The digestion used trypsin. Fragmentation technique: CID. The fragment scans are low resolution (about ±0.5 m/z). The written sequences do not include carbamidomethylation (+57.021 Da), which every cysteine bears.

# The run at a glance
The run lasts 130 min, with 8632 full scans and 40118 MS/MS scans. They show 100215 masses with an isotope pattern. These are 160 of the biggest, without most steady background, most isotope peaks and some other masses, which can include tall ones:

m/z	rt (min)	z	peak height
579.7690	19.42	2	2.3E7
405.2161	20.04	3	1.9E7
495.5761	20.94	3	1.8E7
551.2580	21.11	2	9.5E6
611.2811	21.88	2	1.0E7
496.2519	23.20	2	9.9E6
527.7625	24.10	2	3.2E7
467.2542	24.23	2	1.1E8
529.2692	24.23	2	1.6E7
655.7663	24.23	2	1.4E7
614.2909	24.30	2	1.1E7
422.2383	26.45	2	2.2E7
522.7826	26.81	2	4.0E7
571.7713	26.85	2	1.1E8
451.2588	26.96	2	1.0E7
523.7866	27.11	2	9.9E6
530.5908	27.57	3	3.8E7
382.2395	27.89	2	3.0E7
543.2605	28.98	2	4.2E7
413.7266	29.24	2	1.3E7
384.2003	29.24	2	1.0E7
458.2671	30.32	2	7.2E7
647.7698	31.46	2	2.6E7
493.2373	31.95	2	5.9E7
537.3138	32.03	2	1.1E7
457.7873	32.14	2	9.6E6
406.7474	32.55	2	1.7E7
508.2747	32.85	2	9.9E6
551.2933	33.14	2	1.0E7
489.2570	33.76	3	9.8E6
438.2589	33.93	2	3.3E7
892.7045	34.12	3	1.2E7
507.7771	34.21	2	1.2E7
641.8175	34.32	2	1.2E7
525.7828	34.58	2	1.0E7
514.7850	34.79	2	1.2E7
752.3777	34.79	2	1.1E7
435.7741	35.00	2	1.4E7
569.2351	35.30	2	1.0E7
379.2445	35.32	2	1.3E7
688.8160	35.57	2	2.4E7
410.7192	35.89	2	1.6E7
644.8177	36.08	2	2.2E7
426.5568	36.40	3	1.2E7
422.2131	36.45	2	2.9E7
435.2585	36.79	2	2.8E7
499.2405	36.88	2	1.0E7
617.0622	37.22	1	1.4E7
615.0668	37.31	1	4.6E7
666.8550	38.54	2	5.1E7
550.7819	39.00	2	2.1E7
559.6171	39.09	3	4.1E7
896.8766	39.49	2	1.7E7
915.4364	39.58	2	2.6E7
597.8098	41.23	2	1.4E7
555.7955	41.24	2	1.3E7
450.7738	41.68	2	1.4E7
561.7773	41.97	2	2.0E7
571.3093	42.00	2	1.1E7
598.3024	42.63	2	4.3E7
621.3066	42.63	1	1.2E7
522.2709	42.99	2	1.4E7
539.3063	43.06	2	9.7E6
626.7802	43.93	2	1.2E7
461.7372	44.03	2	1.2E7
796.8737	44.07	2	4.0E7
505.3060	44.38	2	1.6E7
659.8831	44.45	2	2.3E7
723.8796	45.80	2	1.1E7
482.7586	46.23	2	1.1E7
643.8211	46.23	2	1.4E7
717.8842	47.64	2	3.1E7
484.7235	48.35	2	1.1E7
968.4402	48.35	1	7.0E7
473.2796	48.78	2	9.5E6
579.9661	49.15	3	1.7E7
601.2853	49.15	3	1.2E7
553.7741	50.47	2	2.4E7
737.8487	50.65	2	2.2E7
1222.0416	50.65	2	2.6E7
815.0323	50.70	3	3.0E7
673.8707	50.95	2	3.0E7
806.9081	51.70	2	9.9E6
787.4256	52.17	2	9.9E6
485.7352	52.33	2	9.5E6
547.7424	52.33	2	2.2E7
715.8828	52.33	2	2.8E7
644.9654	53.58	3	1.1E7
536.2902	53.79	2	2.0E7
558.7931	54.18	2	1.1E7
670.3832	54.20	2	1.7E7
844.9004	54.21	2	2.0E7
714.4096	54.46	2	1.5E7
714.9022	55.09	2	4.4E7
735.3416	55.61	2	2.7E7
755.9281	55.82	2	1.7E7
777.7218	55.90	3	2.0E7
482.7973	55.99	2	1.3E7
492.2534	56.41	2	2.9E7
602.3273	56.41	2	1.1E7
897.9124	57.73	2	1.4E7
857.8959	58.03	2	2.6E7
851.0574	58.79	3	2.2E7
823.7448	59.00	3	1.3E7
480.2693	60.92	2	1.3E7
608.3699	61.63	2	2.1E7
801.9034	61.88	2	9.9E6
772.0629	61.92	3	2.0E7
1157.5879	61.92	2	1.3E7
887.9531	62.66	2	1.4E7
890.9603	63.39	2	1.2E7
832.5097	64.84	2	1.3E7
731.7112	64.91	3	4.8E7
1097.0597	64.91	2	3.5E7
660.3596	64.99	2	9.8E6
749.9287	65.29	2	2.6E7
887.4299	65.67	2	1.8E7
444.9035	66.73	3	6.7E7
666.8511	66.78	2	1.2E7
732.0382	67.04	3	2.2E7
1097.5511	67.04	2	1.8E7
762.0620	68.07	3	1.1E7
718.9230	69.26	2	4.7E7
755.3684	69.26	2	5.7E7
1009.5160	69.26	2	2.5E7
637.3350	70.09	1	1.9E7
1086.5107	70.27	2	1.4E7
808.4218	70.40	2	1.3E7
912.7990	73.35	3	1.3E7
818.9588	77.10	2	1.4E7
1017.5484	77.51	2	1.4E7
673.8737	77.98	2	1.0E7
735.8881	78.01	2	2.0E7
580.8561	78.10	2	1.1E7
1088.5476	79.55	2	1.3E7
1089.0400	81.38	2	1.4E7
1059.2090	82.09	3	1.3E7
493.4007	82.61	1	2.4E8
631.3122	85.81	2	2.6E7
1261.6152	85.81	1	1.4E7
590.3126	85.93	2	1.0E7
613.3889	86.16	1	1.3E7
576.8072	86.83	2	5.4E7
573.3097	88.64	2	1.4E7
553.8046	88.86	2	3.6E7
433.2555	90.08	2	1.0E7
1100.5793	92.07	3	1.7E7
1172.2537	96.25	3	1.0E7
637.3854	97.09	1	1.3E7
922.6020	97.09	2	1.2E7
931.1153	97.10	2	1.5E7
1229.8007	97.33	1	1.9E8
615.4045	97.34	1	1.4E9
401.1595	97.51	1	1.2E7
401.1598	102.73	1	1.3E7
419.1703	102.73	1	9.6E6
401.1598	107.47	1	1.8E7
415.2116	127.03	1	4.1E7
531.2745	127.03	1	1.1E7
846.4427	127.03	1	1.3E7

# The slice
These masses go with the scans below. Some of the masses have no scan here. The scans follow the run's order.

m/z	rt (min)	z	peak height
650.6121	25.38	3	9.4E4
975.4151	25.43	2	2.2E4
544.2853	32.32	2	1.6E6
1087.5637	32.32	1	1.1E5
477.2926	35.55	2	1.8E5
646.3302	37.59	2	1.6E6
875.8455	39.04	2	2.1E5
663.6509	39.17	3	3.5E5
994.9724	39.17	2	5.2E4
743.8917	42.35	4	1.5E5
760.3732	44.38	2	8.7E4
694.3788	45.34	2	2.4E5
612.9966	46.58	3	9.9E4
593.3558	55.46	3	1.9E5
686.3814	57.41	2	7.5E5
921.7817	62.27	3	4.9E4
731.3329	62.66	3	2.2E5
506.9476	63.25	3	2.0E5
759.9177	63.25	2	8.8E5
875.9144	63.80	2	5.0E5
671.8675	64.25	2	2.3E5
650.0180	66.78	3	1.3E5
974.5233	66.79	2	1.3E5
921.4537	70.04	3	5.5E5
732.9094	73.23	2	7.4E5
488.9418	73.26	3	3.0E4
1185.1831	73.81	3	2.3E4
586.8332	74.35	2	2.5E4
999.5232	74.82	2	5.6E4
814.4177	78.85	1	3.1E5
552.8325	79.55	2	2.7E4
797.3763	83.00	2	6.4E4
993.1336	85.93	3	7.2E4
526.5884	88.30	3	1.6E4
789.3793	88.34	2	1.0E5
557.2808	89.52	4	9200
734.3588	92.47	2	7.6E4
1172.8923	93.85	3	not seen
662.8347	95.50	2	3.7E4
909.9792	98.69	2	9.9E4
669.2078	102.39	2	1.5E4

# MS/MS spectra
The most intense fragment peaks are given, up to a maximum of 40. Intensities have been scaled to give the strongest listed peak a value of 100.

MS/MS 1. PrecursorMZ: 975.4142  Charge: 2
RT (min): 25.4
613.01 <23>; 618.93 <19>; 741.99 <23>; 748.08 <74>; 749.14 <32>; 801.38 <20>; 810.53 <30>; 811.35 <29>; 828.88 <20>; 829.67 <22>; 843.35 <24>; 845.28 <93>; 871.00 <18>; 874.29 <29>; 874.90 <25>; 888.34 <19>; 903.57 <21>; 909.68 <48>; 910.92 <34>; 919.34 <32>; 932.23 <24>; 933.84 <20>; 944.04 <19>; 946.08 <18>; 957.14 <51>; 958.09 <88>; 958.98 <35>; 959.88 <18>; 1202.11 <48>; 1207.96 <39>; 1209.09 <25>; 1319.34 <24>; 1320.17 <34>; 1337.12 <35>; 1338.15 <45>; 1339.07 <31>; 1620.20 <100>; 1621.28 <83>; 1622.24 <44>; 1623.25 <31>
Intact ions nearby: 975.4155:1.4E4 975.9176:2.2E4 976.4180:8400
Peptide call: SGGKPADESEEDESRDEL [0.99]
What each peak is: y14+ 1620.20; b16++ 845.28; b10+ 958.09; y14+ isotope 1621.28; y6+ 748.08; b12+ 1202.11; b17++ 909.68; y11+ 1337.12; b10+ isotope 958.98; y6+ isotope 749.14; y14++ 810.53; y15++ 874.90; y11-H2O+ 1319.34; b8+ 741.99; b7+ 613.01; y16++ 903.57; b9+ 828.88; y5+ 618.93

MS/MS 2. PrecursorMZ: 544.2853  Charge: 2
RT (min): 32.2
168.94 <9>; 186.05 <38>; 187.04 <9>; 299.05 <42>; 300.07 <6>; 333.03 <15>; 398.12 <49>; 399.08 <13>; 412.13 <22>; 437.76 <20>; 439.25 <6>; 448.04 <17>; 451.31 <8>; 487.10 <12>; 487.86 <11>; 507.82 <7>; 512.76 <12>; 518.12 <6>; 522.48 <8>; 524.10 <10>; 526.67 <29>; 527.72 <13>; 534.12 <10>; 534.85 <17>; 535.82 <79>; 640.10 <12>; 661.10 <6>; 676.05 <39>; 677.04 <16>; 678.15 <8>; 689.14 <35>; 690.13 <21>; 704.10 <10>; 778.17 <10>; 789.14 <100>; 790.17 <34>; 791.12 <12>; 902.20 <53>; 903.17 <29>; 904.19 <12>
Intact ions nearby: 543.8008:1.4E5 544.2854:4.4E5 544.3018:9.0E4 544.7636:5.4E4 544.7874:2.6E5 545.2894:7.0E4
Peptide call: GQILEVDGEK [0.99]
What each peak is: y7+ 789.14; y8+ 902.20; b3+ 299.05; y6+ 676.05; b2+ 186.05; y7+ isotope 790.17; y8+ isotope 903.17; b4+ 412.13; y4+ 448.04; y6+ isotope 677.04; y3+ 333.03; b6+ 640.10; b5-NH3+ 524.10; b2-NH3+ 168.94

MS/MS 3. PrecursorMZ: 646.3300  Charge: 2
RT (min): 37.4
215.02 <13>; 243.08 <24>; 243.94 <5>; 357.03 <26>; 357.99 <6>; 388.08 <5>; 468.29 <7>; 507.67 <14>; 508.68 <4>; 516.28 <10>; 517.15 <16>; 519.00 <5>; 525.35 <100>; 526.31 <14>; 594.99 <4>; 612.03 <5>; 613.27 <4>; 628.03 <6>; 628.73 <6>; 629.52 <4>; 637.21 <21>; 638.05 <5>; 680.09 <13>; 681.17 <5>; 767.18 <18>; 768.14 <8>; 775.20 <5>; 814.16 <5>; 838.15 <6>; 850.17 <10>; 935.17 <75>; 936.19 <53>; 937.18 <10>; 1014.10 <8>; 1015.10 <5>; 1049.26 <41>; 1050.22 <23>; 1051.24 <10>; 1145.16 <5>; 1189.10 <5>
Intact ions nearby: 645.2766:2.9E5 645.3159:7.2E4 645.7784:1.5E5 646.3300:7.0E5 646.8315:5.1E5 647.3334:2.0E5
Peptide call: LENPASYEQIK [0.99]
What each peak is: y9++ 525.35; y8+ 935.17; y8+ isotope 936.19; y9+ 1049.26; b3+ 357.03; b2+ 243.08; y9+ isotope 1050.22; prec-H2O++ 637.21; y6+ 767.18; y4+ 517.15; y5+ 680.09; a2+ 215.02; y9-H2O++ 516.28; y6+ isotope 768.14; b9-H2O+ 1014.10; y8++ 468.29; y7+ 838.15; b3+ isotope 357.99; b6+ 612.03; y5+ isotope 681.17; b7+ 775.20; b10+ 1145.16; y3+ 388.08; b6-NH3+ 594.99

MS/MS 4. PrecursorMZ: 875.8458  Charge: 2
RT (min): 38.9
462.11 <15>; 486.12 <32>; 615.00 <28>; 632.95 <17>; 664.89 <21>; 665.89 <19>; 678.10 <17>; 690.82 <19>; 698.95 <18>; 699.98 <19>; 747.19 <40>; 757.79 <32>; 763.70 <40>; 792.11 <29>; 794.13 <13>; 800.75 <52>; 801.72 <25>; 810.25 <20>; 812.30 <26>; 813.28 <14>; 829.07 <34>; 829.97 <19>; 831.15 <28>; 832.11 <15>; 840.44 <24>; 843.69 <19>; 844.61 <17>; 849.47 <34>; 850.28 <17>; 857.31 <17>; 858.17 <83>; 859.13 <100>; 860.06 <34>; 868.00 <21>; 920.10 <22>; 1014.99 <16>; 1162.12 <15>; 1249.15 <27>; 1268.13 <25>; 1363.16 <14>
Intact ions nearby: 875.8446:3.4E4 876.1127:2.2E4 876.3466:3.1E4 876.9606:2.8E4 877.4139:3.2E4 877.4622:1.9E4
Peptide call: no peptide assigned

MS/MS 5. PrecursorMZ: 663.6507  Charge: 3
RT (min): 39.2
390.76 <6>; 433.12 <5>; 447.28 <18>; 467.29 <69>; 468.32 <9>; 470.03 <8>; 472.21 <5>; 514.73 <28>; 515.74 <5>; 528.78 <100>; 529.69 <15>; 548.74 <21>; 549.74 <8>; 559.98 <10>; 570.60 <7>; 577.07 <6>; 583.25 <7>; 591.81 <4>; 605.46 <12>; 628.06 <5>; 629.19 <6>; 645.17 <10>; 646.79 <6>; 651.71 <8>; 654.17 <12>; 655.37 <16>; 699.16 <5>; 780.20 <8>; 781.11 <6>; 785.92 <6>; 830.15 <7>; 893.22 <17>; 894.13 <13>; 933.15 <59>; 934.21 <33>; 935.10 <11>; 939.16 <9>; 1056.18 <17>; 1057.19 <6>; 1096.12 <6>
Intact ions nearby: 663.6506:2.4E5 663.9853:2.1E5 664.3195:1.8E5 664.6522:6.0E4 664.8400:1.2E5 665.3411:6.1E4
Peptide call: AHQICAVLYPGDTTEEGK [0.90]
What each peak is: b9++ 528.78; y9++ 467.29; y9+ 933.15; y9+ isotope 934.21; y10++ 548.74; b8++ 447.28; b8+ or b16++ 893.22; b9+ 1056.18; b12-H2O++ 654.17; y11++ or b11++ 605.46; b7+ 780.20; y10+ 1096.12; b9+ isotope 1057.19; b10++ 577.07; b4-NH3+ 433.12

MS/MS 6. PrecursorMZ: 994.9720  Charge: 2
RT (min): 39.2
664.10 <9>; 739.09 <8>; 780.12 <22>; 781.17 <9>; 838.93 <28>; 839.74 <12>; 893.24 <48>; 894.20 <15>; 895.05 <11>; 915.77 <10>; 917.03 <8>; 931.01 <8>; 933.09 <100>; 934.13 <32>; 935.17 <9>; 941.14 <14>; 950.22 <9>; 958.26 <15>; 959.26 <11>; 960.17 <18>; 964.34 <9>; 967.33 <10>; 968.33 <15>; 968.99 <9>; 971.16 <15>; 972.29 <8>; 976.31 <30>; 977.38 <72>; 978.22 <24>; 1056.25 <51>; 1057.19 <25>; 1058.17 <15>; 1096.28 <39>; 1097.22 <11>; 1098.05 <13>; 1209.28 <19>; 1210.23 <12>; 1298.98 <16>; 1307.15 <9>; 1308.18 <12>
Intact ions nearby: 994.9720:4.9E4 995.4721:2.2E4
Same neutral mass as scan 5, in a different charge state and at about the same time. Shared peaks include scan 5's b7+, b9+, y9+ and y10+.
Peptide call: AHQICAVLYPGDTTEEGK [0.90]
What each peak is: y9+ 933.09; b9+ 1056.25; b8+ 893.24; y10+ 1096.28; y9+ isotope 934.13; b9+ isotope 1057.19; b7+ 780.12; y11+ 1209.28; b8+ isotope 894.20; y11+ isotope 1210.23; y10+ isotope 1097.22; y6+ 664.10; b7+ isotope 781.17

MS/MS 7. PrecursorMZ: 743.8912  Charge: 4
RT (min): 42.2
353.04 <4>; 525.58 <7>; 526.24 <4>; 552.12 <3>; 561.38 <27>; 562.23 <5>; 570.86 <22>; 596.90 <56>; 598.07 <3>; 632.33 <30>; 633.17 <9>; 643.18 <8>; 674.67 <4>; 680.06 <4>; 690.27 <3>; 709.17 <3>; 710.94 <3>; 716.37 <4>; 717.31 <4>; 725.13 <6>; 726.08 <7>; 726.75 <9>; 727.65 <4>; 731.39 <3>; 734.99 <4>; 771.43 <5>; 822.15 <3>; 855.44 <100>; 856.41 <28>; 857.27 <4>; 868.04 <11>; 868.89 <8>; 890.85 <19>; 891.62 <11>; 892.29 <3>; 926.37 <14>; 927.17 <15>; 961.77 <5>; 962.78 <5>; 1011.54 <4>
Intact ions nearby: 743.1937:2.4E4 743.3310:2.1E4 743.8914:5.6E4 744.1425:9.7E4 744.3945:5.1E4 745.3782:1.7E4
Peptide call: LASVPAGGGAVAVAAAPAGGGAAAGGAAAEPAKEEK [0.60]; alternatively other [0.40]
What each peak is: y20++ 855.44; b15++ 596.90; b16++ 632.33; b14++ 561.38; y20+++ 570.86; y21++ 890.85; y22++ 926.37; y18++ 771.43; b18++ 716.37; y24++ 1011.54

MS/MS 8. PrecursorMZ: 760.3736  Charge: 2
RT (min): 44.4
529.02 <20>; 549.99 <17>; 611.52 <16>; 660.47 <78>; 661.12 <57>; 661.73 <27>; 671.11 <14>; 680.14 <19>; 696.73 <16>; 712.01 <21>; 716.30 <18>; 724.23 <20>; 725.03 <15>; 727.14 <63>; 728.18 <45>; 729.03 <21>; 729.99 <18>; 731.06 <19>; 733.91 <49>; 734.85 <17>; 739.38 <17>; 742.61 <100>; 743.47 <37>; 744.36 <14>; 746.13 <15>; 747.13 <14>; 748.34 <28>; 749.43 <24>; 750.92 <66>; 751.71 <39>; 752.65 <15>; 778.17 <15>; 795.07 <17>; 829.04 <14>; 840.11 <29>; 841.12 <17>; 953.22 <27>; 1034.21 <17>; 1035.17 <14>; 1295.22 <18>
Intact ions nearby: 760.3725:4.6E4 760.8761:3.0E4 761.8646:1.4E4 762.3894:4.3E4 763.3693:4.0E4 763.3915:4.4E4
Peptide call: SHDNLLSYVGGETK [0.60]; alternatively other [0.40]
What each peak is: prec-H2O++ 750.92; y8+ 840.11; y9+ 953.22; b6+ 680.14; y12+ 1295.22; y8+ isotope 841.12; b5-NH3+ 549.99

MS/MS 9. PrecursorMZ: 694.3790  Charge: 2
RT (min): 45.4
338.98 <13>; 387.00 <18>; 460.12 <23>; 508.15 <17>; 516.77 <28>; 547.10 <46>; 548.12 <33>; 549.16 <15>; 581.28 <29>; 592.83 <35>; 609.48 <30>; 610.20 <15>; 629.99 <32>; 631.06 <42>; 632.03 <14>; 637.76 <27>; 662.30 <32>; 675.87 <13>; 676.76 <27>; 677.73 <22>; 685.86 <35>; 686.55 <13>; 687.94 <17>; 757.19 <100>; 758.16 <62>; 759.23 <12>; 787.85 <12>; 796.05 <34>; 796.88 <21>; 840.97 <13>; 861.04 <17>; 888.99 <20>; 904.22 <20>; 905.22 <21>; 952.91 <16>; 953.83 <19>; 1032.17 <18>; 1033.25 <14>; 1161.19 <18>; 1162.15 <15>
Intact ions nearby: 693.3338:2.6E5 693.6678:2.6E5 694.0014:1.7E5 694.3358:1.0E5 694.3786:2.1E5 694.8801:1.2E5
Peptide call: ILEQM(+15.99)PISALEK [0.99]
What each peak is: y7+ 757.19; y7+ isotope 758.16; y5+ 547.10; b5+ 631.06; y10++ 581.28; y9++ 516.77; y11++ 637.76; y4+ 460.12; y8+ 904.22; y9+ 1032.17; y9+ isotope 1033.25; b5+ isotope 632.03; b3-NH3+ 338.98

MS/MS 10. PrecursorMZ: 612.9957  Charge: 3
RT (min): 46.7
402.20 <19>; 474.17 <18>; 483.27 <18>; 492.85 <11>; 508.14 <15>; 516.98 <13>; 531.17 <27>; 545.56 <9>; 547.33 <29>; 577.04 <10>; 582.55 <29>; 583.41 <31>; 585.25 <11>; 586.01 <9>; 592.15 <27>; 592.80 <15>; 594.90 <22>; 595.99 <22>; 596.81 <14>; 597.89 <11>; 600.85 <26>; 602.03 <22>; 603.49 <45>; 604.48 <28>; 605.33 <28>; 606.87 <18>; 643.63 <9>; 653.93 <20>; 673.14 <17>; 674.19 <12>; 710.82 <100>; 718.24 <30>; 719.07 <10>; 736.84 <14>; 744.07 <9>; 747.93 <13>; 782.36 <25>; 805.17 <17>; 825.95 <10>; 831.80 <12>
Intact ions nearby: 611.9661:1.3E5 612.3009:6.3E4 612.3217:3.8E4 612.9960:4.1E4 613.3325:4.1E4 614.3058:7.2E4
Peptide call: IAHLQAM(+15.99)LAQAAAEGAVR [0.90]
What each peak is: b14++ 718.24; b10++ 547.33; y5+ 531.17; b16++ 782.36; b13++ 653.93; y4+ 402.20; b9++ 483.27; y7+ 673.14; b17++ 831.80; y8+ 744.07

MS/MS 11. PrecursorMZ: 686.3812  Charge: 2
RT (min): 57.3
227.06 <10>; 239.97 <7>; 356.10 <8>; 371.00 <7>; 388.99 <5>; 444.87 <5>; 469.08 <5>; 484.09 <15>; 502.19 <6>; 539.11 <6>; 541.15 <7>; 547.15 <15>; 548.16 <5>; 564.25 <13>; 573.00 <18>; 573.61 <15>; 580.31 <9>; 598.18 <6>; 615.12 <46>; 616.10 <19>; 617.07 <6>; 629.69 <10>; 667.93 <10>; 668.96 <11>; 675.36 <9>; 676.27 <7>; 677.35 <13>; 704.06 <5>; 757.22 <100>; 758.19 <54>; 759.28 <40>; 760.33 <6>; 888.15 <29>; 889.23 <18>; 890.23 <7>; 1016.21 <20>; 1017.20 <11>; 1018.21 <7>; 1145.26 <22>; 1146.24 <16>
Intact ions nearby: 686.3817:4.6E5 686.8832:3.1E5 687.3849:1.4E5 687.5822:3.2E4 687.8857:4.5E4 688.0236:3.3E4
Compared with scan 9, this peptide measures about 16.00 Da lighter. The peaks in common include that scan's y5+ and y7+. Shifted by that mass, divided by the ion's charge: scan 9's b5+ to 615.12, y8+ to 888.15, y9+ to 1016.21, y10++ to 573.00, y11++ to 629.69.
Peptide call: ILEQMPISALEK [0.99]
What each peak is: y7+ 757.22; y7+ isotope 758.19; b5+ 615.12; y8+ 888.15; y10+ 1145.26; y9+ 1016.21; b5+ isotope 616.10; y10++ 573.00; y8+ isotope 889.23; y10+ isotope 1146.24; y5+ 547.15; b4+ 484.09; prec-H2O++ 677.35; y10-H2O++ 564.25; y9+ isotope 1017.20; y11++ 629.69; b2+ 227.06; b3+ 356.10; y3-H2O+ 371.00; b5-NH3+ 598.18; y8++ 444.87; y5+ isotope 548.16; y3+ 388.99

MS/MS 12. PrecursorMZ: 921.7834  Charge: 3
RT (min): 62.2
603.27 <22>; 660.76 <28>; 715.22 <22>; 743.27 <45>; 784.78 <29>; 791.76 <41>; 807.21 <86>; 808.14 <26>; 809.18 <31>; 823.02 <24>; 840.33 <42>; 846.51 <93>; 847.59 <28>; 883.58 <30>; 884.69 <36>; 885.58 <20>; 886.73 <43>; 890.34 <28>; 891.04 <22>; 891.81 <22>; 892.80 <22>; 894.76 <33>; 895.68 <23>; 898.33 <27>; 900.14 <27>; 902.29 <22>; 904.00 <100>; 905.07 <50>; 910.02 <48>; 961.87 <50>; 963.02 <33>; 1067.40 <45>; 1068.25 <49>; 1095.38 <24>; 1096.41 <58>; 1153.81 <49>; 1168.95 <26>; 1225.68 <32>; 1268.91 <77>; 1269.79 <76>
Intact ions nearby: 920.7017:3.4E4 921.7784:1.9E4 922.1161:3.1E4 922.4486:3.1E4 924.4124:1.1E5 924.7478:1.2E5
Peptide call: LISDGSGPNPGWYVN(+0.98)YVEVTTTGAHK [0.80]; alternatively other [0.20]
What each peak is: y24+++ 846.51; y24++ 1268.91; y20++ 1096.41; y17++ 961.87; y19++ 1067.40; y14++ 791.76; y23++ 1225.68; y12++ 660.76; y7+ 715.22

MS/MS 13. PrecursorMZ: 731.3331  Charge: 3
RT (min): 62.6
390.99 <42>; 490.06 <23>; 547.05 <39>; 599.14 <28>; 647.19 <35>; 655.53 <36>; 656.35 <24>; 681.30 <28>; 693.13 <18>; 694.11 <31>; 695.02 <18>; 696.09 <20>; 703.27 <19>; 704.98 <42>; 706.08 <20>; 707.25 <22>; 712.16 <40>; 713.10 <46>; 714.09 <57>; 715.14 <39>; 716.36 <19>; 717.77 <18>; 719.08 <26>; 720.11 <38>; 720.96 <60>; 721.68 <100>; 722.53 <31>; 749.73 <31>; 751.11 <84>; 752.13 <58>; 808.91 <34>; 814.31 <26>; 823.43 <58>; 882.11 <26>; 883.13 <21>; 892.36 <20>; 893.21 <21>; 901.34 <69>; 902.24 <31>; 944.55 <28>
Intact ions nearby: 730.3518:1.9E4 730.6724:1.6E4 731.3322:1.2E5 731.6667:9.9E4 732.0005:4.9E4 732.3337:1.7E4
Peptide call: IHGNSGDQWSDLMGFGVSER [0.99]
What each peak is: b13++ 721.68; y7+ 751.11; b17++ 901.34; b15++ 823.43; y3+ 390.99; y5+ 547.05; b12++ 655.53; y6+ 694.11; b14++ 749.73; y11++ or b11++ 599.14; y8+ 882.11; b15-H2O++ or y14++ 814.31; y4+ 490.06; b17-H2O++ 892.36; y6+ isotope 695.02

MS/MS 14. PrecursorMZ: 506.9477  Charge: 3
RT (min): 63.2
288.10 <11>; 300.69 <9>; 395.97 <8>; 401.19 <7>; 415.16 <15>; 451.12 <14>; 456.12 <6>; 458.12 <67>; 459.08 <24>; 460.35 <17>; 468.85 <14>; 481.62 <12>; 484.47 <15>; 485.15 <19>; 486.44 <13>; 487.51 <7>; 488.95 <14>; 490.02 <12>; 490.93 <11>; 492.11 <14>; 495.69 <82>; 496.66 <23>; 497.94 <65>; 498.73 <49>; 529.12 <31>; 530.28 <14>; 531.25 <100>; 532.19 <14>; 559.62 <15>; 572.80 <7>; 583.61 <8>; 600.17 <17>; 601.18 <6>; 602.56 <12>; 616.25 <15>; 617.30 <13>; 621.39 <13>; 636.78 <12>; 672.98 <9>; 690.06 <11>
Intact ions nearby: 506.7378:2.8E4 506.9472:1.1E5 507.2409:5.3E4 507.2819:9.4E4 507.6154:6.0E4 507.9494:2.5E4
Peptide call: VFQSDITQAAGLLR [0.99]
What each peak is: b10++ 531.25; b9++ 495.69; y4+ 458.12; y5+ or y10++ 529.12; y4+ isotope 459.08; b8++ 460.35; y6+ 600.17; b12++ 616.25; b11++ 559.62; y8++ 415.16; y12++ 636.78; b6+ 690.06; y2+ 288.10; b13++ 672.98; y6++ 300.69; b7++ 395.97; y11++ 572.80; y3+ 401.19; y6+ isotope 601.18

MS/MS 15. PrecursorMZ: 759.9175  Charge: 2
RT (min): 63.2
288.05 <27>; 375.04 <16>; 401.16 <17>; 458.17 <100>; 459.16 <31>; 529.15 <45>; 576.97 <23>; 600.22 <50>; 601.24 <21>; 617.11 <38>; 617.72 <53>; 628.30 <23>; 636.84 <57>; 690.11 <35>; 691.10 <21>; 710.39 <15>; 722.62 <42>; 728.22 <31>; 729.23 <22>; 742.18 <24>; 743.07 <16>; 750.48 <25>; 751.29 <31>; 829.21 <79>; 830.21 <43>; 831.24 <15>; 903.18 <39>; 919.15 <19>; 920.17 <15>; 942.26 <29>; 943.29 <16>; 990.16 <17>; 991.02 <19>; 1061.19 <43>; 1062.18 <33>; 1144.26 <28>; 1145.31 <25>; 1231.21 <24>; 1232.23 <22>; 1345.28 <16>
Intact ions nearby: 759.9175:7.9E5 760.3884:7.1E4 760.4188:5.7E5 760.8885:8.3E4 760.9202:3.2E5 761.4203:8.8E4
The same neutral mass as scan 14, at another charge and at about the same time. Shared peaks include scan 14's b6+, y2+, y3+, y4+, y6+ and y12++.
Peptide call: VFQSDITQAAGLLR [0.99]
What each peak is: y4+ 458.17; y8+ 829.21; y12++ 636.84; y6+ 600.22; y5+ 529.15; y8+ isotope 830.21; b10+ 1061.19; b6+ 690.11; b10+ isotope 1062.18; y4+ isotope 459.16; y7+ 728.22; y9+ 942.26; y11+ 1144.26; y2+ 288.05; prec-H2O++ 750.48; y11+ isotope 1145.31; b12+ 1231.21; b5+ 576.97; b12+ isotope 1232.23; y6+ isotope 601.24; b6+ isotope 691.10; b8+ 919.15; b9+ 990.16; y3+ 401.16; y9+ isotope 943.29; b3+ 375.04; y13++ 710.39

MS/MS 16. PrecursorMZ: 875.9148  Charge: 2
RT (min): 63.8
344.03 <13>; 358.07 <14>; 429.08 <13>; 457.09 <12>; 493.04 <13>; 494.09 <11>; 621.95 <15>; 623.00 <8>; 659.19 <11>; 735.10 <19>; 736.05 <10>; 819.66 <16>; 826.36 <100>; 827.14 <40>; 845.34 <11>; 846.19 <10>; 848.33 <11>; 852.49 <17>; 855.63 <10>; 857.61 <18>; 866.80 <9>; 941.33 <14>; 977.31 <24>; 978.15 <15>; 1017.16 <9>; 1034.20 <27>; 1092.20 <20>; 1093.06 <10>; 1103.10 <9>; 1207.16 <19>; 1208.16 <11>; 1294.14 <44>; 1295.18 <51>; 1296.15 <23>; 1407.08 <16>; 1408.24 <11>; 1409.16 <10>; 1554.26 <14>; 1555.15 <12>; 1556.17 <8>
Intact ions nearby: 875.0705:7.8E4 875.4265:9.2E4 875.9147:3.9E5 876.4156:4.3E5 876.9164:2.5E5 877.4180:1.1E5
Peptide call: VPFISDDLELECEGK [0.70]; alternatively VPFISDDLEIECEGK [0.25]
The I/L forms fit the peaks equally well.
What each peak is, taking the likeliest candidate: y14++ 826.36; y11+ 1294.14; y8+ 977.31; y9+ 1092.20; y10+ 1207.16; y6+ 735.10; y8+ isotope 978.15; y5+ 621.95; y13+ 1554.26; y4+ 493.04; b3+ 344.03; a4+ 429.08; y13+ isotope 1555.15; b4+ 457.09; y10+ isotope 1208.16; b6+ 659.19; y9+ isotope 1093.06; y6+ isotope 736.05; prec-H2O++ 866.80

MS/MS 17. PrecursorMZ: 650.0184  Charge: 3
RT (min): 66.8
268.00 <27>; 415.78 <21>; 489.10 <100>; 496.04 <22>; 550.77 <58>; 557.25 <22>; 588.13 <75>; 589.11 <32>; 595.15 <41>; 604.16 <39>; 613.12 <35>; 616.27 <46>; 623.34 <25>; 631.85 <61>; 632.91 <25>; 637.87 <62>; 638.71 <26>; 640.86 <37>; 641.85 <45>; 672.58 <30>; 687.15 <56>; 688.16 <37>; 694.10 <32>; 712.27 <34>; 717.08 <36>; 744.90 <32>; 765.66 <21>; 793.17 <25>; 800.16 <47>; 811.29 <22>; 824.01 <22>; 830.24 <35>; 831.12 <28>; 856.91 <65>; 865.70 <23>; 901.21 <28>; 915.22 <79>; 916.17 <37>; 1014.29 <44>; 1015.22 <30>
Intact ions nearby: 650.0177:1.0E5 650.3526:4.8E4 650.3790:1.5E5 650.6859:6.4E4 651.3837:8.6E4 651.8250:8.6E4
Peptide call: STIASASQDGTVIIWTVAK [0.90]
What each peak is: b17-H2O++ 856.91; b12-H2O++ 550.77; b13++ 616.27; y5+ 604.16; y6+ 717.08; y7+ 830.24; y14++ 744.90; b14++ 672.58; b18++ or b10-NH3+ 901.21; b17++ 865.70; y16++ 824.01; y7++ 415.78; b15++ 765.66

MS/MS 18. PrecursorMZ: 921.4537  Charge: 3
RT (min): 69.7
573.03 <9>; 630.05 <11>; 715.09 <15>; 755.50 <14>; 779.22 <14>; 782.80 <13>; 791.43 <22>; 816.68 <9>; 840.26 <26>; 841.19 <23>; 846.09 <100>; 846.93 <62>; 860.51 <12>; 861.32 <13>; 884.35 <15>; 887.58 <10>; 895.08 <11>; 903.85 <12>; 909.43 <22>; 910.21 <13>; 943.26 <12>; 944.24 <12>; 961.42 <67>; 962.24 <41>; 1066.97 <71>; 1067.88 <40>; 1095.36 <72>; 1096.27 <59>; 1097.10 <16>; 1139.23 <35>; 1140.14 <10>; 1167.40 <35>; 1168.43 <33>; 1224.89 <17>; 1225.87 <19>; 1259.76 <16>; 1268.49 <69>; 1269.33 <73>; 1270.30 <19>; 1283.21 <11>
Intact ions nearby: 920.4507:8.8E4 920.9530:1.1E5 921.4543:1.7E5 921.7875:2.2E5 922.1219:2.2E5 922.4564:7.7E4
Peptide call: LISDGSGPNPGWYVNYVEVTTTGAHK [0.90]
What each peak is: y24+++ 846.09; y20++ 1095.36; y19++ 1066.97; y24++ 1268.49; y17++ 961.42; y21++ 1139.23; y22++ or b22-H2O++ 1167.40; y14++ 791.43; y23++ 1224.89; y24-H2O++ 1259.76; y15++ 884.35; b16++ 861.32; y9+ 943.26

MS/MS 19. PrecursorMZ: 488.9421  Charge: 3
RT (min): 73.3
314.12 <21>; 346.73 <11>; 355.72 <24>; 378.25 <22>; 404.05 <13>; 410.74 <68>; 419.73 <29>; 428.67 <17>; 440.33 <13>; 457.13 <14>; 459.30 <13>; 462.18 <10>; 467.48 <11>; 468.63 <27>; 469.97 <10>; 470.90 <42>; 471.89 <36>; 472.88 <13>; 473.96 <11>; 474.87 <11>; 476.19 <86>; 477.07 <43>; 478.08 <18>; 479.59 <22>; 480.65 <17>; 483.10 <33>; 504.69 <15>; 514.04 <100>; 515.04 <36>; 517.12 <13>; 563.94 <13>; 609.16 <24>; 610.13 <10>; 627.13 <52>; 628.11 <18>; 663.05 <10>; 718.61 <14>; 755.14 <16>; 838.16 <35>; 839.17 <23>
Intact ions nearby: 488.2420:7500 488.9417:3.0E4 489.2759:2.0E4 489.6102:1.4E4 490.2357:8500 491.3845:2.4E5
Peptide call: APLIDVTQLGYFK [0.99]
What each peak is: y4+ 514.04; b9++ 476.19; b8-H2O++ 410.74; y5+ 627.13; y4+ isotope 515.04; b8+ 838.16; prec-H2O+++ 483.10; b8++ or y7-H2O++ 419.73; b6+ or y5-H2O+ 609.16; b7++ 355.72; b8+ isotope 839.17; y6++ 378.25; y5++ 314.12; y5+ isotope 628.11; y7++ 428.67; y6+ 755.14; b10++ 504.69; y3+ 457.13

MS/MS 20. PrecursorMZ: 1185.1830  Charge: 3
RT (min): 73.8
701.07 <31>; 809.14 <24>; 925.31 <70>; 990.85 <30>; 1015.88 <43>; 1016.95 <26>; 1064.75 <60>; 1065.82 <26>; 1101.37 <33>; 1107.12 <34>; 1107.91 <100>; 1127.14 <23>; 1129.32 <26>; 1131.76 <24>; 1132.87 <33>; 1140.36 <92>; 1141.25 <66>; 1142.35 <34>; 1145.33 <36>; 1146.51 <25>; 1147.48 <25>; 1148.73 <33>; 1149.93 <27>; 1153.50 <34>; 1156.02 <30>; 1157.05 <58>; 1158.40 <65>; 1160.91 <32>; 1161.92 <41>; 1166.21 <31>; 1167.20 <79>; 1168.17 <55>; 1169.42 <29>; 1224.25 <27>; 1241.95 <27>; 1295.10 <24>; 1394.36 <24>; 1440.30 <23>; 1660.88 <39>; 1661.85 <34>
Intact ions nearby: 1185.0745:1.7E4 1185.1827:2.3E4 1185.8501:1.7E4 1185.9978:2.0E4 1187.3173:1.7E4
Peptide call: LGLSIEEEEAAEDADMPALEEAGAEESKM(+15.99)EEVD at M+1 [0.55]; alternatively other [0.45]
What each peak is: y17++ 925.31; b31++ 1660.88; b22-H2O++ 1148.73; y18++ 990.85; y23++ 1241.95; b27++ 1394.36

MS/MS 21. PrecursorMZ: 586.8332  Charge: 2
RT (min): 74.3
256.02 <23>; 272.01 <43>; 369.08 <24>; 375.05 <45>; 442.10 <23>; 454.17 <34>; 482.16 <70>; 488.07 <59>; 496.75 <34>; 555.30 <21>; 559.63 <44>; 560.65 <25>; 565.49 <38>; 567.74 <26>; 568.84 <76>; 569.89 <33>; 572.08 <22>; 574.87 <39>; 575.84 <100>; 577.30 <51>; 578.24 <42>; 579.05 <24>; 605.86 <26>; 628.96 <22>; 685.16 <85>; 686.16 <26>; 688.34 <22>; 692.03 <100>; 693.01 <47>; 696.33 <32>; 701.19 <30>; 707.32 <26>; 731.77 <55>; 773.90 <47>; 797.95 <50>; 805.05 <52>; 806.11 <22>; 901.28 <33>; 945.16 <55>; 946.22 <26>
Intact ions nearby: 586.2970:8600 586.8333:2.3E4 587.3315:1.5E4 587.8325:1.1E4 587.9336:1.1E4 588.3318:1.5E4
Peptide call: NLFLGWGLPR [0.90]
What each peak is: y6+ 685.16; b4+ 488.07; y8+ 945.16; b3+ 375.05; y2+ 272.01; b8+ 901.28; y8+ isotope 946.22; y6+ isotope 686.16; y4+ 442.10

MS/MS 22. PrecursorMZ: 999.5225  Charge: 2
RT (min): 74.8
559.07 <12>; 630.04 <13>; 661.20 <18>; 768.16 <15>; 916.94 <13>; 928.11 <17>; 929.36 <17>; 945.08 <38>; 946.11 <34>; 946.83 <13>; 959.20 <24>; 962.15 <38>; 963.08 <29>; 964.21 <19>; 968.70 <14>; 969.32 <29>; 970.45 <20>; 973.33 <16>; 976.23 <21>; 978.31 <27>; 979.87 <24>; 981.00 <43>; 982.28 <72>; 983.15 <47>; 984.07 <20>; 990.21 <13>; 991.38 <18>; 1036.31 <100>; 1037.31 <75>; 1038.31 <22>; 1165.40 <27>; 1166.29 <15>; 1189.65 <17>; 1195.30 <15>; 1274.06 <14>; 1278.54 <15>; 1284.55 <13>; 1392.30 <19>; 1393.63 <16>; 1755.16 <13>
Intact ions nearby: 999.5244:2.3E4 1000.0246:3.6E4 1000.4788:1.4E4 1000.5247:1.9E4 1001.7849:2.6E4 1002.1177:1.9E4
Peptide call: SNWAFLNEPPVIASEVPK [0.90]
What each peak is: y10+ 1036.31; y10+ isotope 1037.31; b8+ 962.15; b8-NH3+ 945.08; b8+ isotope 963.08; y11+ 1165.40; y13+ 1392.30; y11+ isotope 1166.29; y17-H2O++ 946.83; y6+ 630.04; prec-H2O++ 990.21; y5+ 559.07

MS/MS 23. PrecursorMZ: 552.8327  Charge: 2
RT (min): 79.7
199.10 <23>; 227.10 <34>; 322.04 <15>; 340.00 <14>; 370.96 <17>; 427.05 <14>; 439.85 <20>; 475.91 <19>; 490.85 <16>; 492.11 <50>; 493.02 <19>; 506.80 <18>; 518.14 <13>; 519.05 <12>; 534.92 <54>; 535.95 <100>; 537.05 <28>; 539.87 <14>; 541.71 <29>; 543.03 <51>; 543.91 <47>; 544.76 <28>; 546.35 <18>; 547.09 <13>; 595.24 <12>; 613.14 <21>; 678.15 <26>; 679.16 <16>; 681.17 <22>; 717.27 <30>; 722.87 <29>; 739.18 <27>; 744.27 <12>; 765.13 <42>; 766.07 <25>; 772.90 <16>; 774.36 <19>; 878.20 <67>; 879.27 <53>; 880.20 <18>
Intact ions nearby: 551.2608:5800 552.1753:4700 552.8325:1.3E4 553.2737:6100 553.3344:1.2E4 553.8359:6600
Peptide call: LLLSWGIFR [0.98]
What each peak is: y7+ 878.20; y4+ 492.11; y6+ 765.13; b2+ 227.10; y5+ 678.15; y6+ isotope 766.07; a2+ 199.10; b5+ 613.14; y7++ 439.85; y4+ isotope 493.02; y2+ or b3-H2O+ 322.04; b3+ 340.00; b4+ 427.05; b5-H2O+ 595.24

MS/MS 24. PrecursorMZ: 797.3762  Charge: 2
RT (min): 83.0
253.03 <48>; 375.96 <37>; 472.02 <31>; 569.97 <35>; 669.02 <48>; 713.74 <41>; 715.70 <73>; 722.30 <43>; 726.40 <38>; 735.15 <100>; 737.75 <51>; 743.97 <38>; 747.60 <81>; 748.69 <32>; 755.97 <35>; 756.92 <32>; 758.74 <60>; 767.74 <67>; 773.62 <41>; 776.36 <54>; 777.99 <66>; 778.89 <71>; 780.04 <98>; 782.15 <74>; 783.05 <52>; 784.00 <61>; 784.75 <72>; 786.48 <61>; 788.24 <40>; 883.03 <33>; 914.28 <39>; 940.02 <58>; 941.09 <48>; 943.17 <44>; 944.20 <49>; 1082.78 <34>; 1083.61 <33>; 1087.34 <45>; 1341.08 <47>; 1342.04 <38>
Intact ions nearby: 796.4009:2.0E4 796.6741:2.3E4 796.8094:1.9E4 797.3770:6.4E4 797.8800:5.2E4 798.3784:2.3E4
Peptide call: FLDMFGDVVM(+15.99)GIPH [0.70]; alternatively other [0.30]
What each peak is: y9+ 940.02; y6+ 669.02; y2+ 253.03; y10+ 1087.34; prec-H2O++ 788.24; b3+ 375.96; y5+ 569.97; y8+ 883.03

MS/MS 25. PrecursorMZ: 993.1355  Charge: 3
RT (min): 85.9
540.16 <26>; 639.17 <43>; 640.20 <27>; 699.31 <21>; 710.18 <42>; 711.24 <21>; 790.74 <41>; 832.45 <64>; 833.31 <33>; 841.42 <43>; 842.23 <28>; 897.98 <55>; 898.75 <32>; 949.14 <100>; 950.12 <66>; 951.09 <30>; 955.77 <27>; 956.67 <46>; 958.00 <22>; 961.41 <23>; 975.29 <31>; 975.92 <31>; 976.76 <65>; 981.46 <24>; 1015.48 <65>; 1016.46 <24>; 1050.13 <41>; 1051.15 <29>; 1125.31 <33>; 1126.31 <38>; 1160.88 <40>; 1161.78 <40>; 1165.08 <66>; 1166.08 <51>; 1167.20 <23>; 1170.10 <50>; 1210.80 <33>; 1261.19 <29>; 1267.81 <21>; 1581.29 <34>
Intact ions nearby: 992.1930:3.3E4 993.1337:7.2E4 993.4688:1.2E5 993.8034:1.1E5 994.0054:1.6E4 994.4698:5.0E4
Peptide call: GGAAAVLVADDVDEALITMDTPEEDSSSAK [0.60]; alternatively other [0.40]
What each peak is: y9+ 949.14; y11+ 1165.08; y9+ isotope 950.12; b21++ 1015.48; b18-H2O++ 832.45; b19-H2O++ 897.98; y11+ isotope 1166.08; y22++ 1170.10; b8+ 639.17; b18++ 841.42; b9+ 710.18; y10+ 1050.13; b17++ 790.74; y10+ isotope 1051.15; b20-H2O++ or b20-NH3++ 955.77; b7+ 540.16; y18-NH3++ or y18-H2O++ 961.41; y13++ 699.31; b9+ isotope 711.24

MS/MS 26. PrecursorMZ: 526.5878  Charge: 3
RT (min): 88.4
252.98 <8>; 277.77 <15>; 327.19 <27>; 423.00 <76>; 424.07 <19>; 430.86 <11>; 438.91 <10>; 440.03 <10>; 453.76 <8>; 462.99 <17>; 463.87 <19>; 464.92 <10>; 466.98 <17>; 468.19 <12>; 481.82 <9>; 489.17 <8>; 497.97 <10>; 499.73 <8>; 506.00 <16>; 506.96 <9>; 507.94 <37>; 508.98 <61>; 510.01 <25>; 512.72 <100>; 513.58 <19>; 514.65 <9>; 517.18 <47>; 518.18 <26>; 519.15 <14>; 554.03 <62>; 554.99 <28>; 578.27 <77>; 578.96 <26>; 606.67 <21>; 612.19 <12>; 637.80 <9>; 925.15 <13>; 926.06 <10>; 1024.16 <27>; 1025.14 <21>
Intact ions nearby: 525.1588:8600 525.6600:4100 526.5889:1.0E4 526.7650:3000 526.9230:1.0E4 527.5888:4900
Peptide call: FLDMFGDVVMGIPH [0.90]
What each peak is: b9++ 512.72; b10++ 578.27; y4+ 423.00; y5+ 554.03; y5+ isotope 554.99; b9+ 1024.16; y6++ 327.19; b11++ 606.67; b9+ isotope 1025.14; y4+ isotope 424.07; b8++ or y9++ 462.99; b8+ 925.15; y2+ 252.98; b4-H2O+ 489.17

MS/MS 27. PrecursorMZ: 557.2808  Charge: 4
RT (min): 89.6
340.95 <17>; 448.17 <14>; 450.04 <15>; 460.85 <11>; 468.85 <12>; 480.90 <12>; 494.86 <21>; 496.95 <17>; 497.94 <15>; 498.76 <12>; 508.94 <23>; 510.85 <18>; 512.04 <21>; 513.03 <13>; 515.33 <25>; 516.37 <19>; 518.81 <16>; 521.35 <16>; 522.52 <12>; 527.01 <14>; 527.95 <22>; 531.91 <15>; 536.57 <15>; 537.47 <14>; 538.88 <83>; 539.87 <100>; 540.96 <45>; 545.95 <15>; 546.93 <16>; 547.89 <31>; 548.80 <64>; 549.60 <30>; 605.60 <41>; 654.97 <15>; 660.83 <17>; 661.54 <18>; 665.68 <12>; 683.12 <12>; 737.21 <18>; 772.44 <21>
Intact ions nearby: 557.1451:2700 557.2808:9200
Peptide call: unknown

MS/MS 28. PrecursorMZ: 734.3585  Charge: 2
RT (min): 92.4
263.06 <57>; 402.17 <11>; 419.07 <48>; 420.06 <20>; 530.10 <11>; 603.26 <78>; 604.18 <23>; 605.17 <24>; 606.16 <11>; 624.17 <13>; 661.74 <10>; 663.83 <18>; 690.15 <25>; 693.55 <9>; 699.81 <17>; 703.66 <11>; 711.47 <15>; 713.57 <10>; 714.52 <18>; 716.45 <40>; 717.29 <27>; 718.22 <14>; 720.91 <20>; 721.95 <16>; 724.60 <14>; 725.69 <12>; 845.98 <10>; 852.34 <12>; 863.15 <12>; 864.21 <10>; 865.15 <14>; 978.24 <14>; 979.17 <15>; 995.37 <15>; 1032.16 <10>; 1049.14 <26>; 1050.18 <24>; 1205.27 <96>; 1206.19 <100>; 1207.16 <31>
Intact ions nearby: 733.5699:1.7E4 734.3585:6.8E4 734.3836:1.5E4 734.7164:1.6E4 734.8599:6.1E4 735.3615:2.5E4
Peptide call: NLDFLEMWRPF [0.98]
What each peak is: b9+ 1205.27; b5+ 603.26; y2+ 263.06; y3+ 419.07; b8+ 1049.14; y4+ 605.17; b5+ isotope 604.18; y6+ 865.15; y7+ 978.24; b7+ 863.15; y4+ isotope 606.16; b8-NH3+ 1032.16

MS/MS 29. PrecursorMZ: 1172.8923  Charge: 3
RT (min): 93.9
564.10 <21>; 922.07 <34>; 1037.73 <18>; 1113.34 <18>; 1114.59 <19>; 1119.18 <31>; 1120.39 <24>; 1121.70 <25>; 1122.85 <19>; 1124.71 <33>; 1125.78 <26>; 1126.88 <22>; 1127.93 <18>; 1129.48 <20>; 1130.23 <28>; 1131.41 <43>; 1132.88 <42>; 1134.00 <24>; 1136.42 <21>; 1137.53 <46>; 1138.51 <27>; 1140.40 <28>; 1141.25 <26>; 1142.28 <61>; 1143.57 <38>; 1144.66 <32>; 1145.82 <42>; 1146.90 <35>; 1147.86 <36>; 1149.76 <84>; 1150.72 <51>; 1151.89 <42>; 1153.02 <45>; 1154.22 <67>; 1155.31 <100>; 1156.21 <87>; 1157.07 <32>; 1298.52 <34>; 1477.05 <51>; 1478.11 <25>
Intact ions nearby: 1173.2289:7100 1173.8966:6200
Peptide call: LVLVDTPLAPYFSECITSEDLDDMNIEIM(+15.99)R at M+1 [0.10]; alternatively LVLVDTPLAPYFSECLTSEDLDDMN(+0.98)IEIM(+15.99)R [0.10]; alternatively LVLVDTPLAPYFSECLTSEDLDDMNIEIM(+15.99)R at M+1 [0.05]; alternatively other [0.75]
What each peak is, taking the likeliest candidate: b26++ 1477.05; y4+ 564.10; y8+ 1037.73

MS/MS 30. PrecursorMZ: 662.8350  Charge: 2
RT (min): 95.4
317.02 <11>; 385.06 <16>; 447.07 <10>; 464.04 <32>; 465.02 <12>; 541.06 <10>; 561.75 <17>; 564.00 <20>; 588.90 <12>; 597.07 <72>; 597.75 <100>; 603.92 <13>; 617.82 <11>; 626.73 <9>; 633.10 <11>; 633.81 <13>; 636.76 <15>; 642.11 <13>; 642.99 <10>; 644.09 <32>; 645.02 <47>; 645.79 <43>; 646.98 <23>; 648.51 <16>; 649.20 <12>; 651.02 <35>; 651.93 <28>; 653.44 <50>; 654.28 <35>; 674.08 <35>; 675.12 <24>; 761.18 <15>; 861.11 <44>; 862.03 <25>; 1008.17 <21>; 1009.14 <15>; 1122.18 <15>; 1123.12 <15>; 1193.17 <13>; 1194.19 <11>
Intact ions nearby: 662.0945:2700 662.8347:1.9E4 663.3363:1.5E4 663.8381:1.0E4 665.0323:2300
Peptide call: LMGFDSPIFNAL [0.99]
What each peak is: prec-H2O++ 653.44; b8+ 861.11; b6+ 651.02; y6+ 674.08; y4+ 464.04; b8+ isotope 862.03; b9+ 1008.17; b5+ 564.00; b10+ 1122.18; b9+ isotope 1009.14; y7+ 761.18; y4+ isotope 465.02; y3+ 317.02; b6-H2O+ 633.10; y4-NH3+ 447.07

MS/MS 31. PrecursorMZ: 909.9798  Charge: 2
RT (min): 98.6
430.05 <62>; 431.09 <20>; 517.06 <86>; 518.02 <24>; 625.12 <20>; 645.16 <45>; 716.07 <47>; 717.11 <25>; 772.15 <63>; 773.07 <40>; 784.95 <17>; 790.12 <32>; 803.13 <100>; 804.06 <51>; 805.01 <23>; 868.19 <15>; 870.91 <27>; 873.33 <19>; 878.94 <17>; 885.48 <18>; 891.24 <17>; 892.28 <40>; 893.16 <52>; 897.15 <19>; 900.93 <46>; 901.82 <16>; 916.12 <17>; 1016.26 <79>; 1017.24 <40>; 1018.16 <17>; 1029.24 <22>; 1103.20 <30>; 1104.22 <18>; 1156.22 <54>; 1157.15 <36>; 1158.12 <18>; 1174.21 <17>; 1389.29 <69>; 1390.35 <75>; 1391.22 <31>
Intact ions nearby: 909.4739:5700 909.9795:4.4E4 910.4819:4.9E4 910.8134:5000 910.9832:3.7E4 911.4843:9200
Peptide call: (+42.01)-ALDITSFLLSAQSPDAK [0.90]
What each peak is: y8+ 803.13; y5+ 517.06; b9+ 1016.26; b13+ isotope 1390.35; b13+ 1389.29; b7-H2O+ 772.15; y4+ 430.05; y8+ isotope 804.06; y7+ 716.07; prec-H2O++ 900.93; y6+ 645.16; b9+ isotope 1017.24; b7-H2O+ isotope 773.07; b7+ 790.12; b10+ 1103.20; y7+ isotope 717.11; y5+ isotope 518.02; y10+ 1029.24; y4+ isotope 431.09; b6-H2O+ 625.12; b10+ isotope 1104.22; y9+ 916.12; b11+ 1174.21

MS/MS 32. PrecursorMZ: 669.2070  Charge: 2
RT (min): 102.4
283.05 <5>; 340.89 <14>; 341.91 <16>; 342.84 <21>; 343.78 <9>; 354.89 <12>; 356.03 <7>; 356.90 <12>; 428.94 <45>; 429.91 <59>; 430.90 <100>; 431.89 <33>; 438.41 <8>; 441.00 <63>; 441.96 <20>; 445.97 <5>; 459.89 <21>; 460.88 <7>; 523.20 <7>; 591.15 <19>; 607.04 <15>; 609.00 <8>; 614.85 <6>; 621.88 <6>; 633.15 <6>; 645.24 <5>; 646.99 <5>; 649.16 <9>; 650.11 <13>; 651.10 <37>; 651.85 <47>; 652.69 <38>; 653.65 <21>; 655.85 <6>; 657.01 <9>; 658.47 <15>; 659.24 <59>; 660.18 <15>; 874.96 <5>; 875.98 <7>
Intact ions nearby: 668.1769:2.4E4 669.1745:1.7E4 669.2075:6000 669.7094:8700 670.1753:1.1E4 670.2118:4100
Peptide call: unknown

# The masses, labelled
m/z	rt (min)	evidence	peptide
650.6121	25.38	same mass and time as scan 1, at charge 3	SGGKPADESEEDESRDEL
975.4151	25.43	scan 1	SGGKPADESEEDESRDEL
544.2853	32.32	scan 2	GQILEVDGEK
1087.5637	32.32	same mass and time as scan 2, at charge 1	GQILEVDGEK
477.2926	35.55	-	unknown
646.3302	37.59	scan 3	LENPASYEQIK
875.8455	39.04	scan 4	unknown
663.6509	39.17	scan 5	AHQICAVLYPGDTTEEGK
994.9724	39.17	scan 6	AHQICAVLYPGDTTEEGK
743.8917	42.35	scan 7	LASVPAGGGAVAVAAAPAGGGAAAGGAAAEPAKEEK (uncertain)
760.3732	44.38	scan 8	SHDNLLSYVGGETK (uncertain)
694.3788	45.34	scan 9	ILEQM(+15.99)PISALEK
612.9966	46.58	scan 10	IAHLQAM(+15.99)LAQAAAEGAVR
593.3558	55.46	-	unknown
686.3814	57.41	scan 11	ILEQMPISALEK
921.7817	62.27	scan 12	LISDGSGPNPGWYVN(+0.98)YVEVTTTGAHK (uncertain)
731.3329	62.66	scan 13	IHGNSGDQWSDLMGFGVSER
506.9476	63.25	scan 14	VFQSDITQAAGLLR
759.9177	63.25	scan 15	VFQSDITQAAGLLR
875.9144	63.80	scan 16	VPFISDDLELECEGK (I or L uncertain)
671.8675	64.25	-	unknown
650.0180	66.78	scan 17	STIASASQDGTVIIWTVAK
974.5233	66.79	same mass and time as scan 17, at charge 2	STIASASQDGTVIIWTVAK
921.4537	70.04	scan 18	LISDGSGPNPGWYVNYVEVTTTGAHK
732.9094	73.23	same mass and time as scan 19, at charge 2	APLIDVTQLGYFK
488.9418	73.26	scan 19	APLIDVTQLGYFK
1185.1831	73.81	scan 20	LGLSIEEEEAAEDADMPALEEAGAEESKM(+15.99)EEVD at M+1 (uncertain)
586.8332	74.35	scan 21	NLFLGWGLPR
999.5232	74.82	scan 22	SNWAFLNEPPVIASEVPK
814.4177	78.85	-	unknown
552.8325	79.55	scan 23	LLLSWGIFR
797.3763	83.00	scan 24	FLDMFGDVVM(+15.99)GIPH (uncertain)
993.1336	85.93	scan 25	GGAAAVLVADDVDEALITMDTPEEDSSSAK (uncertain)
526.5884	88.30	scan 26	FLDMFGDVVMGIPH
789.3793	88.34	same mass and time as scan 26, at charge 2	FLDMFGDVVMGIPH
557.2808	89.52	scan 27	unknown
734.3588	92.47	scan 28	NLDFLEMWRPF
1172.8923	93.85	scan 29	LVLVDTPLAPYFSECITSEDLDDMNIEIM(+15.99)R at M+1 (only a guess)
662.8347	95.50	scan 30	LMGFDSPIFNAL
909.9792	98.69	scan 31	(+42.01)-ALDITSFLLSAQSPDAK
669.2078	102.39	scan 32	unknown